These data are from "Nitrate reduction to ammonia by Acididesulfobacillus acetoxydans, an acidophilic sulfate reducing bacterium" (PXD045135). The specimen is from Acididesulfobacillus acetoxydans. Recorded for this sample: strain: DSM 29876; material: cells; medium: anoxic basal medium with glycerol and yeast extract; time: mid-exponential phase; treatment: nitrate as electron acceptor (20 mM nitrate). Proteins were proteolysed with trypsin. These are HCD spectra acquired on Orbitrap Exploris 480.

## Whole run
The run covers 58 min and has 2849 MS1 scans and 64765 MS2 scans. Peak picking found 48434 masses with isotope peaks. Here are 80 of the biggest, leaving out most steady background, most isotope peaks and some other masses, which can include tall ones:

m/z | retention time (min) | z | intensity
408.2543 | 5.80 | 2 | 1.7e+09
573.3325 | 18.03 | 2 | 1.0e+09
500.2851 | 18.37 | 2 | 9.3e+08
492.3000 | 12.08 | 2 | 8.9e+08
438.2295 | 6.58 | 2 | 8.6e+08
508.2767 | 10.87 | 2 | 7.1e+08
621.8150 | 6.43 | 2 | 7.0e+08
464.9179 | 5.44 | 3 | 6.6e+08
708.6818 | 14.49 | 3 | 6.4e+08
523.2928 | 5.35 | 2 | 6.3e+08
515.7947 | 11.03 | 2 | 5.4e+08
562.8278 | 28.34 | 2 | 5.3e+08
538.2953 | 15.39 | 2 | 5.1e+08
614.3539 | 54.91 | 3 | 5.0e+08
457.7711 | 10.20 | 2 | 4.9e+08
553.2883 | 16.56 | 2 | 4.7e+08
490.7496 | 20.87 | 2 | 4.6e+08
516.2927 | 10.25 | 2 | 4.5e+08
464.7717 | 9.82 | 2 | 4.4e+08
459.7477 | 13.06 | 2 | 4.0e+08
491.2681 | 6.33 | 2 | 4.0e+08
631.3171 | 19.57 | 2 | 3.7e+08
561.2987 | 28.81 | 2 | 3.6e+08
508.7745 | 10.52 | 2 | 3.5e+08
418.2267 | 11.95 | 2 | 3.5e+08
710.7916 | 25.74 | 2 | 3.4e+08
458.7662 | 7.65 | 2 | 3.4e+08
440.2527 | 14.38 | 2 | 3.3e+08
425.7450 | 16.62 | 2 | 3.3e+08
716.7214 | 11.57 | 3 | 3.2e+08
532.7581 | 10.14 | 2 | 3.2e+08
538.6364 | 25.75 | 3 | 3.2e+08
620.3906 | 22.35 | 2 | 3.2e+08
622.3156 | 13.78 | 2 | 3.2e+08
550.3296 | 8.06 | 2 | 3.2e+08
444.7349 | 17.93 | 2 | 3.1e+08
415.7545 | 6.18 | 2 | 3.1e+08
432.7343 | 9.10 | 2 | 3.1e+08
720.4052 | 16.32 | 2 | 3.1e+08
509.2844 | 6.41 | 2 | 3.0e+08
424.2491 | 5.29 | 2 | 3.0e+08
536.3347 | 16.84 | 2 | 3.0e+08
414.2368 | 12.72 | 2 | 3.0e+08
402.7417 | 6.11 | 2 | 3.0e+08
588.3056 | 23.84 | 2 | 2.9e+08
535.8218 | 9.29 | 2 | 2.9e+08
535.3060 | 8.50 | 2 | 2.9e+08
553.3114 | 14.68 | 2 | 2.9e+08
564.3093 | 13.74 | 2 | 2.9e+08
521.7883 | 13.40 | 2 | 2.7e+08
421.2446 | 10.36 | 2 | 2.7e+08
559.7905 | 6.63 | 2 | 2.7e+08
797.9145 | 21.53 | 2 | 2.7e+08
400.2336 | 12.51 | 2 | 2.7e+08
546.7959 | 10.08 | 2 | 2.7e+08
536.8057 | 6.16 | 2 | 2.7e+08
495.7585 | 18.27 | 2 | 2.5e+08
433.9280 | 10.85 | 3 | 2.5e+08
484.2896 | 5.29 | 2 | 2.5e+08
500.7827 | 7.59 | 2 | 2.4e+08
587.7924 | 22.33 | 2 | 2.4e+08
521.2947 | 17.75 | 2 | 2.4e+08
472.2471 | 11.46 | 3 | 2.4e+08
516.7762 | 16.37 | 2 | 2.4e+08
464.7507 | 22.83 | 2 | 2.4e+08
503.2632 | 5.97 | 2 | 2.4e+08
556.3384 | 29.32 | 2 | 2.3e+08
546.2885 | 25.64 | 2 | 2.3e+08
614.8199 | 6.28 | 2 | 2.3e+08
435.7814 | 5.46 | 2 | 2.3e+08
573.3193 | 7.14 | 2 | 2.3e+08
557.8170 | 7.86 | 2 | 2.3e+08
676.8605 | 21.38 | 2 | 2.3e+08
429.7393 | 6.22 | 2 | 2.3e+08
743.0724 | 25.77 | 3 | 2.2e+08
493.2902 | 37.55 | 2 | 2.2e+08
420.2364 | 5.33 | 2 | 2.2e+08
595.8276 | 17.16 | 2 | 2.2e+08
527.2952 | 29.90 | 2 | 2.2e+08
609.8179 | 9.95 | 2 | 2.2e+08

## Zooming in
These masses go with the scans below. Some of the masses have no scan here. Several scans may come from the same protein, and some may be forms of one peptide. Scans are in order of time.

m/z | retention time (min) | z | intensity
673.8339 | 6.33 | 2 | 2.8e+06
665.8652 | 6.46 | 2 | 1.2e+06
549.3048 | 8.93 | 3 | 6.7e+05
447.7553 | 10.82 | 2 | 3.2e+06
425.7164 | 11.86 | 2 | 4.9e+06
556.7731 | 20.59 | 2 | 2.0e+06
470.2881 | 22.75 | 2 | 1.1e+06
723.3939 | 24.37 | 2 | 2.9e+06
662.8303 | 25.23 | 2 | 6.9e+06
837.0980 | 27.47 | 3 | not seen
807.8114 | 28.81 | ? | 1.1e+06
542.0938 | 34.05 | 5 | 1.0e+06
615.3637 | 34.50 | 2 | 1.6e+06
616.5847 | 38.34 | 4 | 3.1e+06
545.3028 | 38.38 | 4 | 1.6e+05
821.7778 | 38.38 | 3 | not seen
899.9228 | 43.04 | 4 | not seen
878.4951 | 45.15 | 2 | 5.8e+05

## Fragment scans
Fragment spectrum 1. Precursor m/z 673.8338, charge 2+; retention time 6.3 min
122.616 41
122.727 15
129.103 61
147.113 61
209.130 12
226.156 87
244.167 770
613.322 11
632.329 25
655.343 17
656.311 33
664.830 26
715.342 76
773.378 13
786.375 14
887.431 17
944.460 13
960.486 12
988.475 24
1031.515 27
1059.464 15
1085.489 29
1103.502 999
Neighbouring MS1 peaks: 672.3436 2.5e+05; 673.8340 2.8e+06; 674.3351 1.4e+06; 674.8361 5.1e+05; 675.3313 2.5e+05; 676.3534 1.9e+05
Annotated peaks:
1103.502: b(11)
244.167: y(2)
226.156: y(2)-H2O
715.342: b(7)
129.103: y(1)-H2O
147.113: y(1)
1085.489: b(11)-H2O
664.830: parent-H2O 2+
632.329: y(6)
988.475: b(10)
887.431: b(9)
786.375: b(8)
960.486: a(10)
Putative peptide: SGGERIDATTDPK [0.99]
Source protein: Electron transfer flavoprotein small subunit (DEACI_2541, A0A8S0WZA0)

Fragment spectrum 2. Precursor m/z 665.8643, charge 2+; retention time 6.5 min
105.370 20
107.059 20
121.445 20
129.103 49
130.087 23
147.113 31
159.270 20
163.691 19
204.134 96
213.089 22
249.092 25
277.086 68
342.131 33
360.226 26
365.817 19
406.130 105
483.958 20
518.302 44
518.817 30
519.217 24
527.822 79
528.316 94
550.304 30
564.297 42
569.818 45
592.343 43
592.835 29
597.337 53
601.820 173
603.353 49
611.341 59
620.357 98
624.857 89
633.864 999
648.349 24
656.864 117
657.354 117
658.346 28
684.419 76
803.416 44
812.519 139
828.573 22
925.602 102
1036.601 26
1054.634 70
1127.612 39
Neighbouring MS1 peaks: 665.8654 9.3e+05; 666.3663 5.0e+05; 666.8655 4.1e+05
Annotated peaks:
633.864: parent-CH4SO 2+
812.519: y(8)
656.864: parent-H2O 2+
657.354: parent-NH3 2+
406.130: b(3)
925.602: y(9)
204.134: y(2)
528.316: y(6)
527.822: y(10) 2+
684.419: y(7)
1054.634: y(10)
277.086: b(2)
129.103: y(1)-H2O
803.416: b(6)
592.343: y(11) 2+
564.297: b(10) 2+
342.131: b(3)-CH4SO
147.113: y(1)
518.817: y(10)-H2O 2+
360.226: y(4)
249.092: a(2)
519.217: b(4)
130.087: y(1)-NH3
213.089: b(2)-CH4SO
Putative peptide: M(ox)EEIKRPAGVGK [0.99]
Source protein: Rieske (2Fe-2S) iron-sulfur domain protein (DEACI_0718, A0A8S0W6Q6)

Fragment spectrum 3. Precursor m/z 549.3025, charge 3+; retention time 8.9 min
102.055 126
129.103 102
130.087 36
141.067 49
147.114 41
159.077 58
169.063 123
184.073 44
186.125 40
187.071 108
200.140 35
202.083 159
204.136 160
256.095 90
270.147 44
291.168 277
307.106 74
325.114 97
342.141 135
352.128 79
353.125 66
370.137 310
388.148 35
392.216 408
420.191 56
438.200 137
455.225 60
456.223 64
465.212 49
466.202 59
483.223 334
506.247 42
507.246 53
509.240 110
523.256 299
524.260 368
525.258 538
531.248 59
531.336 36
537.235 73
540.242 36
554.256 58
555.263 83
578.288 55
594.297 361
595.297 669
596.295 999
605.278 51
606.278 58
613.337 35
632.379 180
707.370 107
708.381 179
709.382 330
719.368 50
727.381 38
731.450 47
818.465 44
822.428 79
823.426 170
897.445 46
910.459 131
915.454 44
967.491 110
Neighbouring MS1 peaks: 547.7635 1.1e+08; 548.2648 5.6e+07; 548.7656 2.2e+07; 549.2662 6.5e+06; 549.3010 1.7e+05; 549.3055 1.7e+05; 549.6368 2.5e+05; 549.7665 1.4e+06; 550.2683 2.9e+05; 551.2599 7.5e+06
Annotated peaks:
632.379: y(5)
102.055: imm(E)
129.103: y(1)-H2O
731.450: y(6)
897.445: b(8)-H2O
915.454: b(8)
147.114: y(1)
727.381: b(6)
531.336: y(4)
130.087: y(1)-NH3
613.337: b(5)
Putative peptide: VREIDNTSVTVERK [0.90]
Source protein: Electron transfer flavoprotein small subunit (DEACI_2541, A0A8S0WZA0)
Looks chimeric with: EGSNLAMTSGK, 2+, precursor 547.76. Ions: b(2) 187.071, y(2) 204.136, y(3) 291.168, b(4) 388.148, y(4) 392.216, y(5) 523.256, y(6) 594.297

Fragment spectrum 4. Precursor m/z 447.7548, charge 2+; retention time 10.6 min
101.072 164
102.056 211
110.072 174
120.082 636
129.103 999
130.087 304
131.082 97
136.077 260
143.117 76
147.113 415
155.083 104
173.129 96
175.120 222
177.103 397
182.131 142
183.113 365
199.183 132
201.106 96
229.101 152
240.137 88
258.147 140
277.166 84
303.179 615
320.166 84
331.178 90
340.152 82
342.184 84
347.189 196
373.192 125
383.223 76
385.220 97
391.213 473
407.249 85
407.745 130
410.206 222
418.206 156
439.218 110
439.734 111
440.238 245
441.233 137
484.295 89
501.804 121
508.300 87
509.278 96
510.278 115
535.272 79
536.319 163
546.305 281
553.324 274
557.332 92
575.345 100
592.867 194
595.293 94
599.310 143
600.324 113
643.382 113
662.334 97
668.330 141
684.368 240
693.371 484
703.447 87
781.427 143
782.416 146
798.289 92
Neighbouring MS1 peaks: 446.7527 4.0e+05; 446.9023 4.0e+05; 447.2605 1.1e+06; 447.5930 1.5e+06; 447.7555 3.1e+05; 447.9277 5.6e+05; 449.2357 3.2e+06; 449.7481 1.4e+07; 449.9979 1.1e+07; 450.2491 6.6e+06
Annotated peaks:
303.179: y(3)
391.213: y(7) 2+
553.324: y(5)
440.238: y(4)
684.368: y(6)
175.120: y(1)
110.072: imm(H)
781.427: y(7)
439.218: internal MIHG
342.184: b(3)
277.166: y(5) 2+
Putative peptide: LPMIHGAR [0.99]
Source protein: Putative tRNA (cytidine(34)-2'-O)-methyltransferase (DEACI_1967, A0A8S0X005)

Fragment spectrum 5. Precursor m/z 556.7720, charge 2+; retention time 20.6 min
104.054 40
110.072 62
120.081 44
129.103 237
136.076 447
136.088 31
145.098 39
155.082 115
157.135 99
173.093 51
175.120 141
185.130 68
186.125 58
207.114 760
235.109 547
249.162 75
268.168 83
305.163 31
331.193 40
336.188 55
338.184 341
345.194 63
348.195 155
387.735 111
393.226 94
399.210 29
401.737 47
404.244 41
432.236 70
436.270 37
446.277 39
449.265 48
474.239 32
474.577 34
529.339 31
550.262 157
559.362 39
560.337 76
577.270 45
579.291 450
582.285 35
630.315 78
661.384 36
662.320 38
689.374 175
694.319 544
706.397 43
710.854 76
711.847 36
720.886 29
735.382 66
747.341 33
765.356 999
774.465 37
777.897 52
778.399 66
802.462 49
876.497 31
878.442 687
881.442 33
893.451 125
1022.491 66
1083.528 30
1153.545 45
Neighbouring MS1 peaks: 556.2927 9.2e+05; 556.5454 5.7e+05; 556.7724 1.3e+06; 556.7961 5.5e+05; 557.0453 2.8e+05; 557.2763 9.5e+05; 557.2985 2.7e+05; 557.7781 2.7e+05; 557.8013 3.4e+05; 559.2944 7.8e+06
Annotated peaks:
765.356: y(7)
207.114: a(2)
878.442: y(8)
235.109: b(2)
694.319: y(6)
579.291: y(5)
136.076: imm(Y)
348.195: b(3)
175.120: y(1)
157.135: internal LA-CO
393.226: y(3)
185.130: internal LA
120.081: imm(F)
747.341: y(7)-H2O
305.163: y(2)-NH3
Putative peptide: AYLADGEAFR [0.90]
Source protein: Aldolase-type TIM barrel (DEACI_0159, A0A8S0W9T1)
Looks chimeric with: RQFKEIPGIMEGTGKPDYR, 4+, precursor 556.29. Ions: y(2) 338.184, b(3) 432.236, y(4) 550.262, b(4) 560.337, b(5) 689.374, y(6) 735.382, b(6) 802.462, y(8) 893.451, y(9) 1022.491, y(10) 1153.545

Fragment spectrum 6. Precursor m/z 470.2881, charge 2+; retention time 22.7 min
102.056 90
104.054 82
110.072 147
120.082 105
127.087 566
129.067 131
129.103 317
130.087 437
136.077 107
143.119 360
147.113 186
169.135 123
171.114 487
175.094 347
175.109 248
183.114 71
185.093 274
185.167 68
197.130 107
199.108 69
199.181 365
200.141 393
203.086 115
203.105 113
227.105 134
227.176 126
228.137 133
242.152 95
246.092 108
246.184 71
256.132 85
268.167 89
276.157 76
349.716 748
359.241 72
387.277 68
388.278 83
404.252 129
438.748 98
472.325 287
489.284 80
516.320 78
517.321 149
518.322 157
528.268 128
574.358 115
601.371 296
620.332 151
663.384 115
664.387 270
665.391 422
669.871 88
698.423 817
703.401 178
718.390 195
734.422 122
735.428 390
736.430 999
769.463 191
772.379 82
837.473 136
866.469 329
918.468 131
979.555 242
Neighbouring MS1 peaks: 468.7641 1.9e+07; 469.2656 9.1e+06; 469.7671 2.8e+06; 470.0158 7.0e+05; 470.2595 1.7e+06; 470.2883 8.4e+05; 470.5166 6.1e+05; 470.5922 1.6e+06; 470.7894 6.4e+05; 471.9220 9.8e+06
Annotated peaks:
698.423: y(6)
349.716: y(6) 2+
171.114: b(2)
143.119: a(2)
601.371: y(5)
472.325: y(4)
769.463: y(7)
242.152: b(3)
102.056: imm(E)
359.241: y(3)
Putative peptide: GLAPEILAR [0.99]
Source protein: Putative tRNA (cytidine(34)-2'-O)-methyltransferase (DEACI_1967, A0A8S0X005)
Looks chimeric with: AMNILYEGIKEK, 3+, precursor 470.26. Ions: y(1) 147.113, b(2) 203.086, y(2) 276.157, y(3) 404.252, y(5) 574.358, y(6) 703.401, y(7) 866.469, y(8) 979.555

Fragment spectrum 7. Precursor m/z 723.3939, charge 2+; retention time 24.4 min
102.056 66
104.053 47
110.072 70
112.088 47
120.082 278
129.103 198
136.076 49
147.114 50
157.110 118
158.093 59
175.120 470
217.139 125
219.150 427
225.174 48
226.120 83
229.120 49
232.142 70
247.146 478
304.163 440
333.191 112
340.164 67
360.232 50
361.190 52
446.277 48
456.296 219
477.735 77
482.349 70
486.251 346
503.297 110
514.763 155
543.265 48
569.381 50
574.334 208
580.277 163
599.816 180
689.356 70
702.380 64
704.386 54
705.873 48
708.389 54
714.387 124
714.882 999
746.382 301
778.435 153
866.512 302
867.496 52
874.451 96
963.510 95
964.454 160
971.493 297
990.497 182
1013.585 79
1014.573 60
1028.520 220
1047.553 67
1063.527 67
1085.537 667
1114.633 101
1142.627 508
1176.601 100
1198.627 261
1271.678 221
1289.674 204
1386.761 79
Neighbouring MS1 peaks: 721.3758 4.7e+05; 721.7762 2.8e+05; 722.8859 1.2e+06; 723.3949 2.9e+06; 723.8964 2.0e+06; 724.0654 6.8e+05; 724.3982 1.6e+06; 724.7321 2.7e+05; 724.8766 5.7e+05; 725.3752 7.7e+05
Annotated peaks:
714.882: parent-NH3 2+
1142.627: b(10)
175.120: y(1)
304.163: y(2)
866.512: b(8)
120.082: imm(F)
1271.678: b(11)
1289.674: y(11)
580.277: y(4)
964.454: y(8)
714.387: parent-H2O 2+
157.110: y(1)-H2O
1114.633: a(10)
1176.601: y(10)
1013.585: b(9)
482.349: b(4)
1063.527: y(9)
102.056: imm(E)
158.093: y(1)-NH3
569.381: b(5)
360.232: b(7)-H2O 2+
112.088: imm(R-NH3)
Putative peptide: RLLVSPAEFEER [0.98]
Source protein: FtsK gamma domain protein (DEACI_2087, A0A8S0X574)

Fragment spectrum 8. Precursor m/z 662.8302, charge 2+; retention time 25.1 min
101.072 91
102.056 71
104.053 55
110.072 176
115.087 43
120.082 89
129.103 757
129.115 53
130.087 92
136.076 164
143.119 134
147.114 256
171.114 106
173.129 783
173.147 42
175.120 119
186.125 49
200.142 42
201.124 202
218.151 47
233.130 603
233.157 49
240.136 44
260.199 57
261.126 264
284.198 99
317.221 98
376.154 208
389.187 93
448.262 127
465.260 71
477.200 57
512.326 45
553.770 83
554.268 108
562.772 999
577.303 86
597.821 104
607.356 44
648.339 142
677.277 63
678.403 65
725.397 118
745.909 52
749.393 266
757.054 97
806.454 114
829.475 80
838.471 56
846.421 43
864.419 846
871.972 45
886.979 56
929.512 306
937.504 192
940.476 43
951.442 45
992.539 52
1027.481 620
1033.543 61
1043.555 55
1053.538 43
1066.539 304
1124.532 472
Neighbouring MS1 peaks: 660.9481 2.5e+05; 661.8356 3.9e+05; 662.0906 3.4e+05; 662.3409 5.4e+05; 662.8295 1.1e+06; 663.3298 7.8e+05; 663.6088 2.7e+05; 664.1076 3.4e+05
Annotated peaks:
562.772: y(10) 2+
864.419: y(8)
173.129: a(2)
129.103: y(1)-H2O
1027.481: y(9)
233.130: internal PY-CO
1124.532: y(10)
749.393: y(7)
261.126: internal PY
147.114: y(1)
376.154: internal PYD
201.124: b(2)
136.076: imm(Y)
648.339: y(6)
143.119: internal GL-CO
448.262: y(4)
554.268: y(10)-H2O 2+ isotope
171.114: internal GL
317.221: y(3)
130.087: y(1)-NH3
577.303: y(5)
553.770: y(10)-H2O 2+
102.056: imm(E)
677.277: internal PYDTAE
477.200: internal PYDT
260.199: y(2)
104.053: imm(M)
Putative peptide: SLPYDTAEMGLK [0.99]
Source protein: Electron transfer flavoprotein small subunit (DEACI_2541, A0A8S0WZA0)

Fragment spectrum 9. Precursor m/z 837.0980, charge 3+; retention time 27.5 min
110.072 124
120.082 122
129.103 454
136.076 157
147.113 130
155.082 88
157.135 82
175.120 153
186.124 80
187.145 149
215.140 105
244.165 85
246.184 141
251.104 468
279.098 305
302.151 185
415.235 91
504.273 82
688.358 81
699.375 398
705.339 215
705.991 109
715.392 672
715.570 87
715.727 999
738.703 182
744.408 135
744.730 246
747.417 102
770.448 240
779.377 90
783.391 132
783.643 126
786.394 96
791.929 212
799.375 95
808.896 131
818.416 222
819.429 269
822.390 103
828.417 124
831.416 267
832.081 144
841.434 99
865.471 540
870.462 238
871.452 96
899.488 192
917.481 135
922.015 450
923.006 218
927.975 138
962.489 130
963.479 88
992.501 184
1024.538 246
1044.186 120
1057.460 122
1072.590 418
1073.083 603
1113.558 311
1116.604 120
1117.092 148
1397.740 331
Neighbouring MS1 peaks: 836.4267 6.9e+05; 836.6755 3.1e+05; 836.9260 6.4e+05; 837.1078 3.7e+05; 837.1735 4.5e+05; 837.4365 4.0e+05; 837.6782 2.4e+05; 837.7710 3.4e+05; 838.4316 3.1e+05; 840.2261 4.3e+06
Annotated peaks:
715.727: y(21) 3+ isotope
715.392: y(21) 3+
1073.083: y(21) 2+ isotope
865.471: y(17) 2+
251.104: a(2)
922.015: y(18) 2+
1072.590: y(21) 2+
699.375: y(14) 2+
1397.740: y(14)
279.098: b(2)
831.416: parent-NH3 3+
770.448: y(8)
791.929: y(16) 2+
899.488: y(9)
302.151: internal PGF
136.076: imm(Y)
175.120: y(1)
120.082: imm(F)
415.235: internal PGFL
186.124: y(3) 2+
Putative peptide: DYSPGFLFGKPGSEKEGAGTLPVR [0.90]
Source protein: Collagenase-like protease (DEACI_1502, A0A8S0W870)

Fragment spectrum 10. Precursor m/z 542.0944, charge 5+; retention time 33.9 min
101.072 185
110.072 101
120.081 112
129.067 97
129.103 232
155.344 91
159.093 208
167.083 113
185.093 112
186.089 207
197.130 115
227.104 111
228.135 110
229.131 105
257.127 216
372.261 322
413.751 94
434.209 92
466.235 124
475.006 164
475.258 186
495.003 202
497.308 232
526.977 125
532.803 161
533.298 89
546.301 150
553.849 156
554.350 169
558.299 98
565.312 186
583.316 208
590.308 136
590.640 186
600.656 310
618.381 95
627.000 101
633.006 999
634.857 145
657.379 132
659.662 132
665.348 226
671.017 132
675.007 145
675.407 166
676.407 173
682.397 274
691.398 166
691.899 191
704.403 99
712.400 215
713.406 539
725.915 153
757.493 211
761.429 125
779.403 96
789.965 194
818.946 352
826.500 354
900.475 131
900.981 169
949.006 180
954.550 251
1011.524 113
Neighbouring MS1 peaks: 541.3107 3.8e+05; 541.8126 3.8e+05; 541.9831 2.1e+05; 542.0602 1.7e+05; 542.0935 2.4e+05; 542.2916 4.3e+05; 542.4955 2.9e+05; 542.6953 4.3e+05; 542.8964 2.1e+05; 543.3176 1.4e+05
Annotated peaks:
633.006: y(16) 3+
818.946: y(14) 2+
600.656: y(15) 3+
129.103: y(1)-H2O
583.316: b(6)
565.312: y(9) 2+
949.006: y(16) 2+
900.981: y(15) 2+ isotope
725.915: y(12) 2+
546.301: y(14) 3+
671.017: y(17) 3+
657.379: y(11) 2+
900.475: y(15) 2+
761.429: y(13) 2+
110.072: imm(H)
Putative peptide: EGVPSIINPYDAHALEEAIRLRDK [0.90]
Source protein: Electron transfer flavoprotein small subunit (DEACI_2541, A0A8S0WZA0)

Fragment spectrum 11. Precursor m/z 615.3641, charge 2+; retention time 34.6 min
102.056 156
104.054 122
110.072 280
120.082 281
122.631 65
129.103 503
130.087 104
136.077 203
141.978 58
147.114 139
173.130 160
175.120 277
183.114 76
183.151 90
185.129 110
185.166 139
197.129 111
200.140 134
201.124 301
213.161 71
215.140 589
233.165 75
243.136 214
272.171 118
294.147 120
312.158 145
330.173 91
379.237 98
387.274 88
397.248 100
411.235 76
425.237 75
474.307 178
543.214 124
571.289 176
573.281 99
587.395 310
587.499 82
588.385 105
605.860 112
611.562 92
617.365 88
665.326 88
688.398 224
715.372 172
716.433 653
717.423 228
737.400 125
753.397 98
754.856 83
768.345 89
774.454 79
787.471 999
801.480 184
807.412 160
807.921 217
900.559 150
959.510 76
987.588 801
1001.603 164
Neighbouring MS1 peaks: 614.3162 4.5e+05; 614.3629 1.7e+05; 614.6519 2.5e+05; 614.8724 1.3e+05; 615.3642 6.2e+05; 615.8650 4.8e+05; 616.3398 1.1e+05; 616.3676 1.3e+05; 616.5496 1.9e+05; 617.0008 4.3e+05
Annotated peaks:
787.471: y(7)
987.588: y(9)
716.433: y(6)
215.140: a(2)
587.395: y(5)
201.124: internal LS
175.120: y(1)
243.136: b(2)
474.307: y(4)
173.130: internal LS-CO
102.056: a(1)
900.559: y(8)
312.158: b(3)-H2O
185.166: internal LV-CO
185.129: internal LA
330.173: b(3)
387.274: y(3)
183.114: internal LS-H2O
425.237: b(4)-H2O
213.161: internal LV
Putative peptide: ELSLAELSLVR [0.99]
Source protein: Collagenase-like protease (DEACI_1502, A0A8S0W870)

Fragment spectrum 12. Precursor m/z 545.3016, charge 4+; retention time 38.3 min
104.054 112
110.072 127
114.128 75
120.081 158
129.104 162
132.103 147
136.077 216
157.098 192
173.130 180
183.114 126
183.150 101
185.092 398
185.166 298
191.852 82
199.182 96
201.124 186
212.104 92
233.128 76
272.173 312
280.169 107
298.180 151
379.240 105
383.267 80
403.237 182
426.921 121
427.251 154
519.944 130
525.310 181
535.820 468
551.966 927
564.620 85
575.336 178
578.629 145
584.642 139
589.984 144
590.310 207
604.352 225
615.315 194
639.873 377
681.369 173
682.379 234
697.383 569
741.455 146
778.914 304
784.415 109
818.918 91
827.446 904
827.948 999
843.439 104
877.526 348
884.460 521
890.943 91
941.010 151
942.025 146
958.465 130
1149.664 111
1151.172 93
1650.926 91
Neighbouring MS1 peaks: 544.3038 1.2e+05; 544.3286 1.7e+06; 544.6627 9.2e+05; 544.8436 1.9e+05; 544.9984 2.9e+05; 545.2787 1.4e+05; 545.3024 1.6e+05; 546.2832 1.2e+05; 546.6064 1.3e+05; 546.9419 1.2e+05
Annotated peaks:
827.948: y(14) 2+ isotope
551.966: y(14) 3+
827.446: y(14) 2+
697.383: y(12) 2+
884.460: y(15) 2+
535.820: y(9) 2+
185.092: b(2)
639.873: y(11) 2+
778.914: y(13) 2+
604.352: y(10) 2+
136.077: imm(Y)
157.098: a(2)
201.124: internal SI
403.237: y(10) 3+
525.310: b(5)
173.130: internal SI-CO
941.010: y(16) 2+
298.180: b(3)
589.984: y(15) 3+
110.072: imm(H)
183.114: internal SI-H2O
426.921: y(11) 3+
280.169: b(3)-H2O
379.240: y(6) 2+
212.104: internal NP
818.918: y(14)-NH3 2+
Putative peptide: PSIINPYDAHALEEAIRLR [0.99]
Source protein: Electron transfer flavoprotein small subunit (DEACI_2541, A0A8S0WZA0)

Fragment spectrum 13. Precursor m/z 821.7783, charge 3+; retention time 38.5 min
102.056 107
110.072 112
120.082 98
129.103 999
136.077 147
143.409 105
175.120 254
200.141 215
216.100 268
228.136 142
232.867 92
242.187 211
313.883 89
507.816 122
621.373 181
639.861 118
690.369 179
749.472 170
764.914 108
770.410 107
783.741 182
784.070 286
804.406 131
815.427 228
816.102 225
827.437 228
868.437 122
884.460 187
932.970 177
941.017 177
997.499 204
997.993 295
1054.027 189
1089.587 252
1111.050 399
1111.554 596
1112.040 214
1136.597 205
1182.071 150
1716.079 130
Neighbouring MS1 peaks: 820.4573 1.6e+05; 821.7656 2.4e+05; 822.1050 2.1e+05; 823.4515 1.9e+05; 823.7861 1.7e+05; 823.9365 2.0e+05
Relative to scan 12, this peptide measures about 285.14 Da heavier. Recurring here: that scan's y(11) 2+, y(14) 2+, y(15) 2+ and y(16) 2+.
Annotated peaks:
175.120: y(1)
1089.587: y(19) 2+
827.437: y(14) 2+
816.102: parent-NH3 3+
1136.597: b(21)-NH3 2+
884.460: y(15) 2+
941.017: y(16) 2+
136.077: imm(Y)
639.861: y(11) 2+
110.072: imm(H)
770.410: y(13)-NH3 2+
102.056: a(1)
Putative peptide: EGVPSIINPYDAHALEEAIRLR [0.90]
Source protein: Electron transfer flavoprotein small subunit (DEACI_2541, A0A8S0WZA0)

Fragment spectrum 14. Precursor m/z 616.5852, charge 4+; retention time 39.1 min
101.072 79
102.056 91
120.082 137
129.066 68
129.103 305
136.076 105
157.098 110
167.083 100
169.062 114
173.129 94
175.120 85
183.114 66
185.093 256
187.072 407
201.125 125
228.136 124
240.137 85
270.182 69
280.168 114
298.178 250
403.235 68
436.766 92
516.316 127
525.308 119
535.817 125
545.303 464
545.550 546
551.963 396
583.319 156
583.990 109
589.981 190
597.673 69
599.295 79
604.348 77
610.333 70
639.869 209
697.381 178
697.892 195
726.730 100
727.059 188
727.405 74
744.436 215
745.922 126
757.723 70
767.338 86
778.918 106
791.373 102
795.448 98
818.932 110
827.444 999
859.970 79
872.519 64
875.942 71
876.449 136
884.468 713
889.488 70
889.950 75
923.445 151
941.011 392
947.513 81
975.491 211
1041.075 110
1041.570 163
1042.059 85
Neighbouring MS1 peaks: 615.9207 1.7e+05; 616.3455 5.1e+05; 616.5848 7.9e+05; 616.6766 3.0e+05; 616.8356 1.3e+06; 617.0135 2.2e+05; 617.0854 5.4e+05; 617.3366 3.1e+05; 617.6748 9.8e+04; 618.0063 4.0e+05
Same neutral mass as scan 13, at another charge. Recurring here: scan 13's y(1), y(11) 2+, y(14) 2+, y(15) 2+ and y(16) 2+.
Annotated peaks:
827.444: y(14) 2+
884.468: y(15) 2+
545.550: y(19) 4+ isotope
545.303: y(19) 4+
187.072: b(2)
551.963: y(14) 3+
941.011: y(16) 2+
129.103: internal GV-CO
185.093: internal PS
298.178: internal PSI
639.869: y(11) 2+
589.981: y(15) 3+
727.059: y(19) 3+ isotope
697.381: y(12) 2+
1041.570: y(18) 2+ isotope
583.319: b(6)
876.449: y(15)-NH3 2+ isotope
535.817: y(9) 2+
201.125: internal SI
228.136: internal IN
525.308: internal PSIIN
280.168: internal PSI-H2O
169.062: b(2)-H2O
157.098: internal GV
818.932: y(14)-NH3 2+
1041.075: y(18) 2+
778.918: y(13) 2+
136.076: imm(Y)
167.083: internal PS-H2O
726.730: y(19) 3+
173.129: internal SI-CO
102.056: a(1)
175.120: y(1)
604.348: y(10) 2+
875.942: y(15)-NH3 2+
889.488: b(9)-H2O
403.235: y(10) 3+
183.114: internal SI-H2O
Putative peptide: EGVPSIINPYDAHALEEAIRLR [0.99]
Source protein: Electron transfer flavoprotein small subunit (DEACI_2541, A0A8S0WZA0)
Looks chimeric with: GAEVYRDLAKEVLERV, 3+, precursor 616.34. Ions: b(2) 129.066, y(4) 516.316, b(7) 791.373, y(7) 872.519, b(9) 975.491

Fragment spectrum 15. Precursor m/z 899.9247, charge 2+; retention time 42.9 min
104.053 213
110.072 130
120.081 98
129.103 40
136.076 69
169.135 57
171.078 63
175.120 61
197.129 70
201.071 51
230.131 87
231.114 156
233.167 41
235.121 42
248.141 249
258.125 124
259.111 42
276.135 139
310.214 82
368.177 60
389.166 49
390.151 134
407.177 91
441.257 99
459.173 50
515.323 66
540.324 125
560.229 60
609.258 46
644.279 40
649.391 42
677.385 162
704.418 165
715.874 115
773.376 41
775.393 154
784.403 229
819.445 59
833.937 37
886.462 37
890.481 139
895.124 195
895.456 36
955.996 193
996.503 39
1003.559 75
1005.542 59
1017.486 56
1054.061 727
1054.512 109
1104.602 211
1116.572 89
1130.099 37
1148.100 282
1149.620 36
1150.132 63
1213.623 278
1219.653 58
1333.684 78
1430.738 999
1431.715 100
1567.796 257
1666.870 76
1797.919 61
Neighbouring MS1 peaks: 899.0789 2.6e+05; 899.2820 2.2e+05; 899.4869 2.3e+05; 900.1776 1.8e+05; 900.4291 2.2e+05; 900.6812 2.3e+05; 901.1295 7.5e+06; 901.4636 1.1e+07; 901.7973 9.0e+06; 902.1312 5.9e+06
Annotated peaks: nothing assigned
Putative peptide: unknown

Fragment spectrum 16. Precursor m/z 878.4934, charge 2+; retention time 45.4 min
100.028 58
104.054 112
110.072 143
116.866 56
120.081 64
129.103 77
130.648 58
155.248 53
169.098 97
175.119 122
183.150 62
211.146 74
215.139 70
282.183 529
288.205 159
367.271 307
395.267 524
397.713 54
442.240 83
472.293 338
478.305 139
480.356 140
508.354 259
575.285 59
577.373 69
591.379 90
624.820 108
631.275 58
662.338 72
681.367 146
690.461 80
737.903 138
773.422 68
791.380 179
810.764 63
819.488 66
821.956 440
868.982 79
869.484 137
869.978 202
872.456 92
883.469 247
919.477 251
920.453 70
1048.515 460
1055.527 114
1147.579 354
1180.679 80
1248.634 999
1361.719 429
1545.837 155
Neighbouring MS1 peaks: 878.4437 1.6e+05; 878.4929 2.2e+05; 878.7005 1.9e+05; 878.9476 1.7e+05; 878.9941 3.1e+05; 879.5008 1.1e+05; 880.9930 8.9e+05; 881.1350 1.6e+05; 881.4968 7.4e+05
Annotated peaks:
1248.634: y(10)
282.183: b(3)
395.267: b(4)
1048.515: y(8)
821.956: y(14) 2+
1361.719: y(11)
1147.579: y(9)
367.271: a(4)
508.354: b(5)
919.477: y(7)
869.978: parent-NH3 2+
791.380: y(6)
288.205: y(2)
1545.837: y(13)
681.367: y(11) 2+
480.356: a(5)
737.903: y(12) 2+
869.484: parent-H2O 2+
175.119: y(1)
104.054: imm(M)
624.820: y(10) 2+
169.098: internal PA
690.461: b(7)-H2O
211.146: b(2)
662.338: y(5)
215.139: internal IT
773.422: y(13) 2+
183.150: a(2)
Putative peptide: LPALITVEKEMNELR [0.99]
Source protein: Electron transfer flavoprotein small subunit (DEACI_2541, A0A8S0WZA0)

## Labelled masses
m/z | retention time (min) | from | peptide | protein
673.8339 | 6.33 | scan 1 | SGGERIDATTDPK | Electron transfer flavoprotein small subunit (A0A8S0WZA0)
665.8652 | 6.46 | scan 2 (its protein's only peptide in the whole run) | M(ox)EEIKRPAGVGK | Rieske (2Fe-2S) iron-sulfur domain protein (A0A8S0W6Q6) (rests on one peptide)
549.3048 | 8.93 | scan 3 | VREIDNTSVTVERK | Electron transfer flavoprotein small subunit (A0A8S0WZA0)
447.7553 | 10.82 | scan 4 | LPMIHGAR | Putative tRNA (cytidine(34)-2'-O)-methyltransferase (A0A8S0X005)
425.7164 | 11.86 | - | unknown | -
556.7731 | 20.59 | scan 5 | AYLADGEAFR | Aldolase-type TIM barrel (A0A8S0W9T1)
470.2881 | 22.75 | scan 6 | GLAPEILAR | Putative tRNA (cytidine(34)-2'-O)-methyltransferase (A0A8S0X005)
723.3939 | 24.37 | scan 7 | RLLVSPAEFEER | FtsK gamma domain protein (A0A8S0X574)
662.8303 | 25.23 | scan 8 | SLPYDTAEMGLK | Electron transfer flavoprotein small subunit (A0A8S0WZA0)
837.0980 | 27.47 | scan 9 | DYSPGFLFGKPGSEKEGAGTLPVR | Collagenase-like protease (A0A8S0W870)
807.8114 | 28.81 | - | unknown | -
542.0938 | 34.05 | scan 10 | EGVPSIINPYDAHALEEAIRLRDK | Electron transfer flavoprotein small subunit (A0A8S0WZA0)
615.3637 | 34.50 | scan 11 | ELSLAELSLVR | Collagenase-like protease (A0A8S0W870)
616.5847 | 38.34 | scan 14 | EGVPSIINPYDAHALEEAIRLR | Electron transfer flavoprotein small subunit (A0A8S0WZA0)
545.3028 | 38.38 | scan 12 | PSIINPYDAHALEEAIRLR | Electron transfer flavoprotein small subunit (A0A8S0WZA0)
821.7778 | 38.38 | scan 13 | EGVPSIINPYDAHALEEAIRLR | Electron transfer flavoprotein small subunit (A0A8S0WZA0)
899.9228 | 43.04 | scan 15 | unknown | -
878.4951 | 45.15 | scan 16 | LPALITVEKEMNELR | Electron transfer flavoprotein small subunit (A0A8S0WZA0)

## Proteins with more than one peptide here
- Scans 1, 3, 8, 10, 12, 13, 14 and 16: 7 peptides of Electron transfer flavoprotein small subunit (DEACI_2541, A0A8S0WZA0). These scans cover residues 28-51, 150-163, 175-189, 211-222 and 238-250 of its 277 residues.
- Scans 4 and 6: 2 peptides of Putative tRNA (cytidine(34)-2'-O)-methyltransferase (DEACI_1967, A0A8S0X005). These scans cover residues 108-116 and 124-131 of its 156 residues.
- Scans 9 and 11: 2 peptides of Collagenase-like protease (DEACI_1502, A0A8S0W870). These scans cover residues 154-164 and 309-332 of its 516 residues.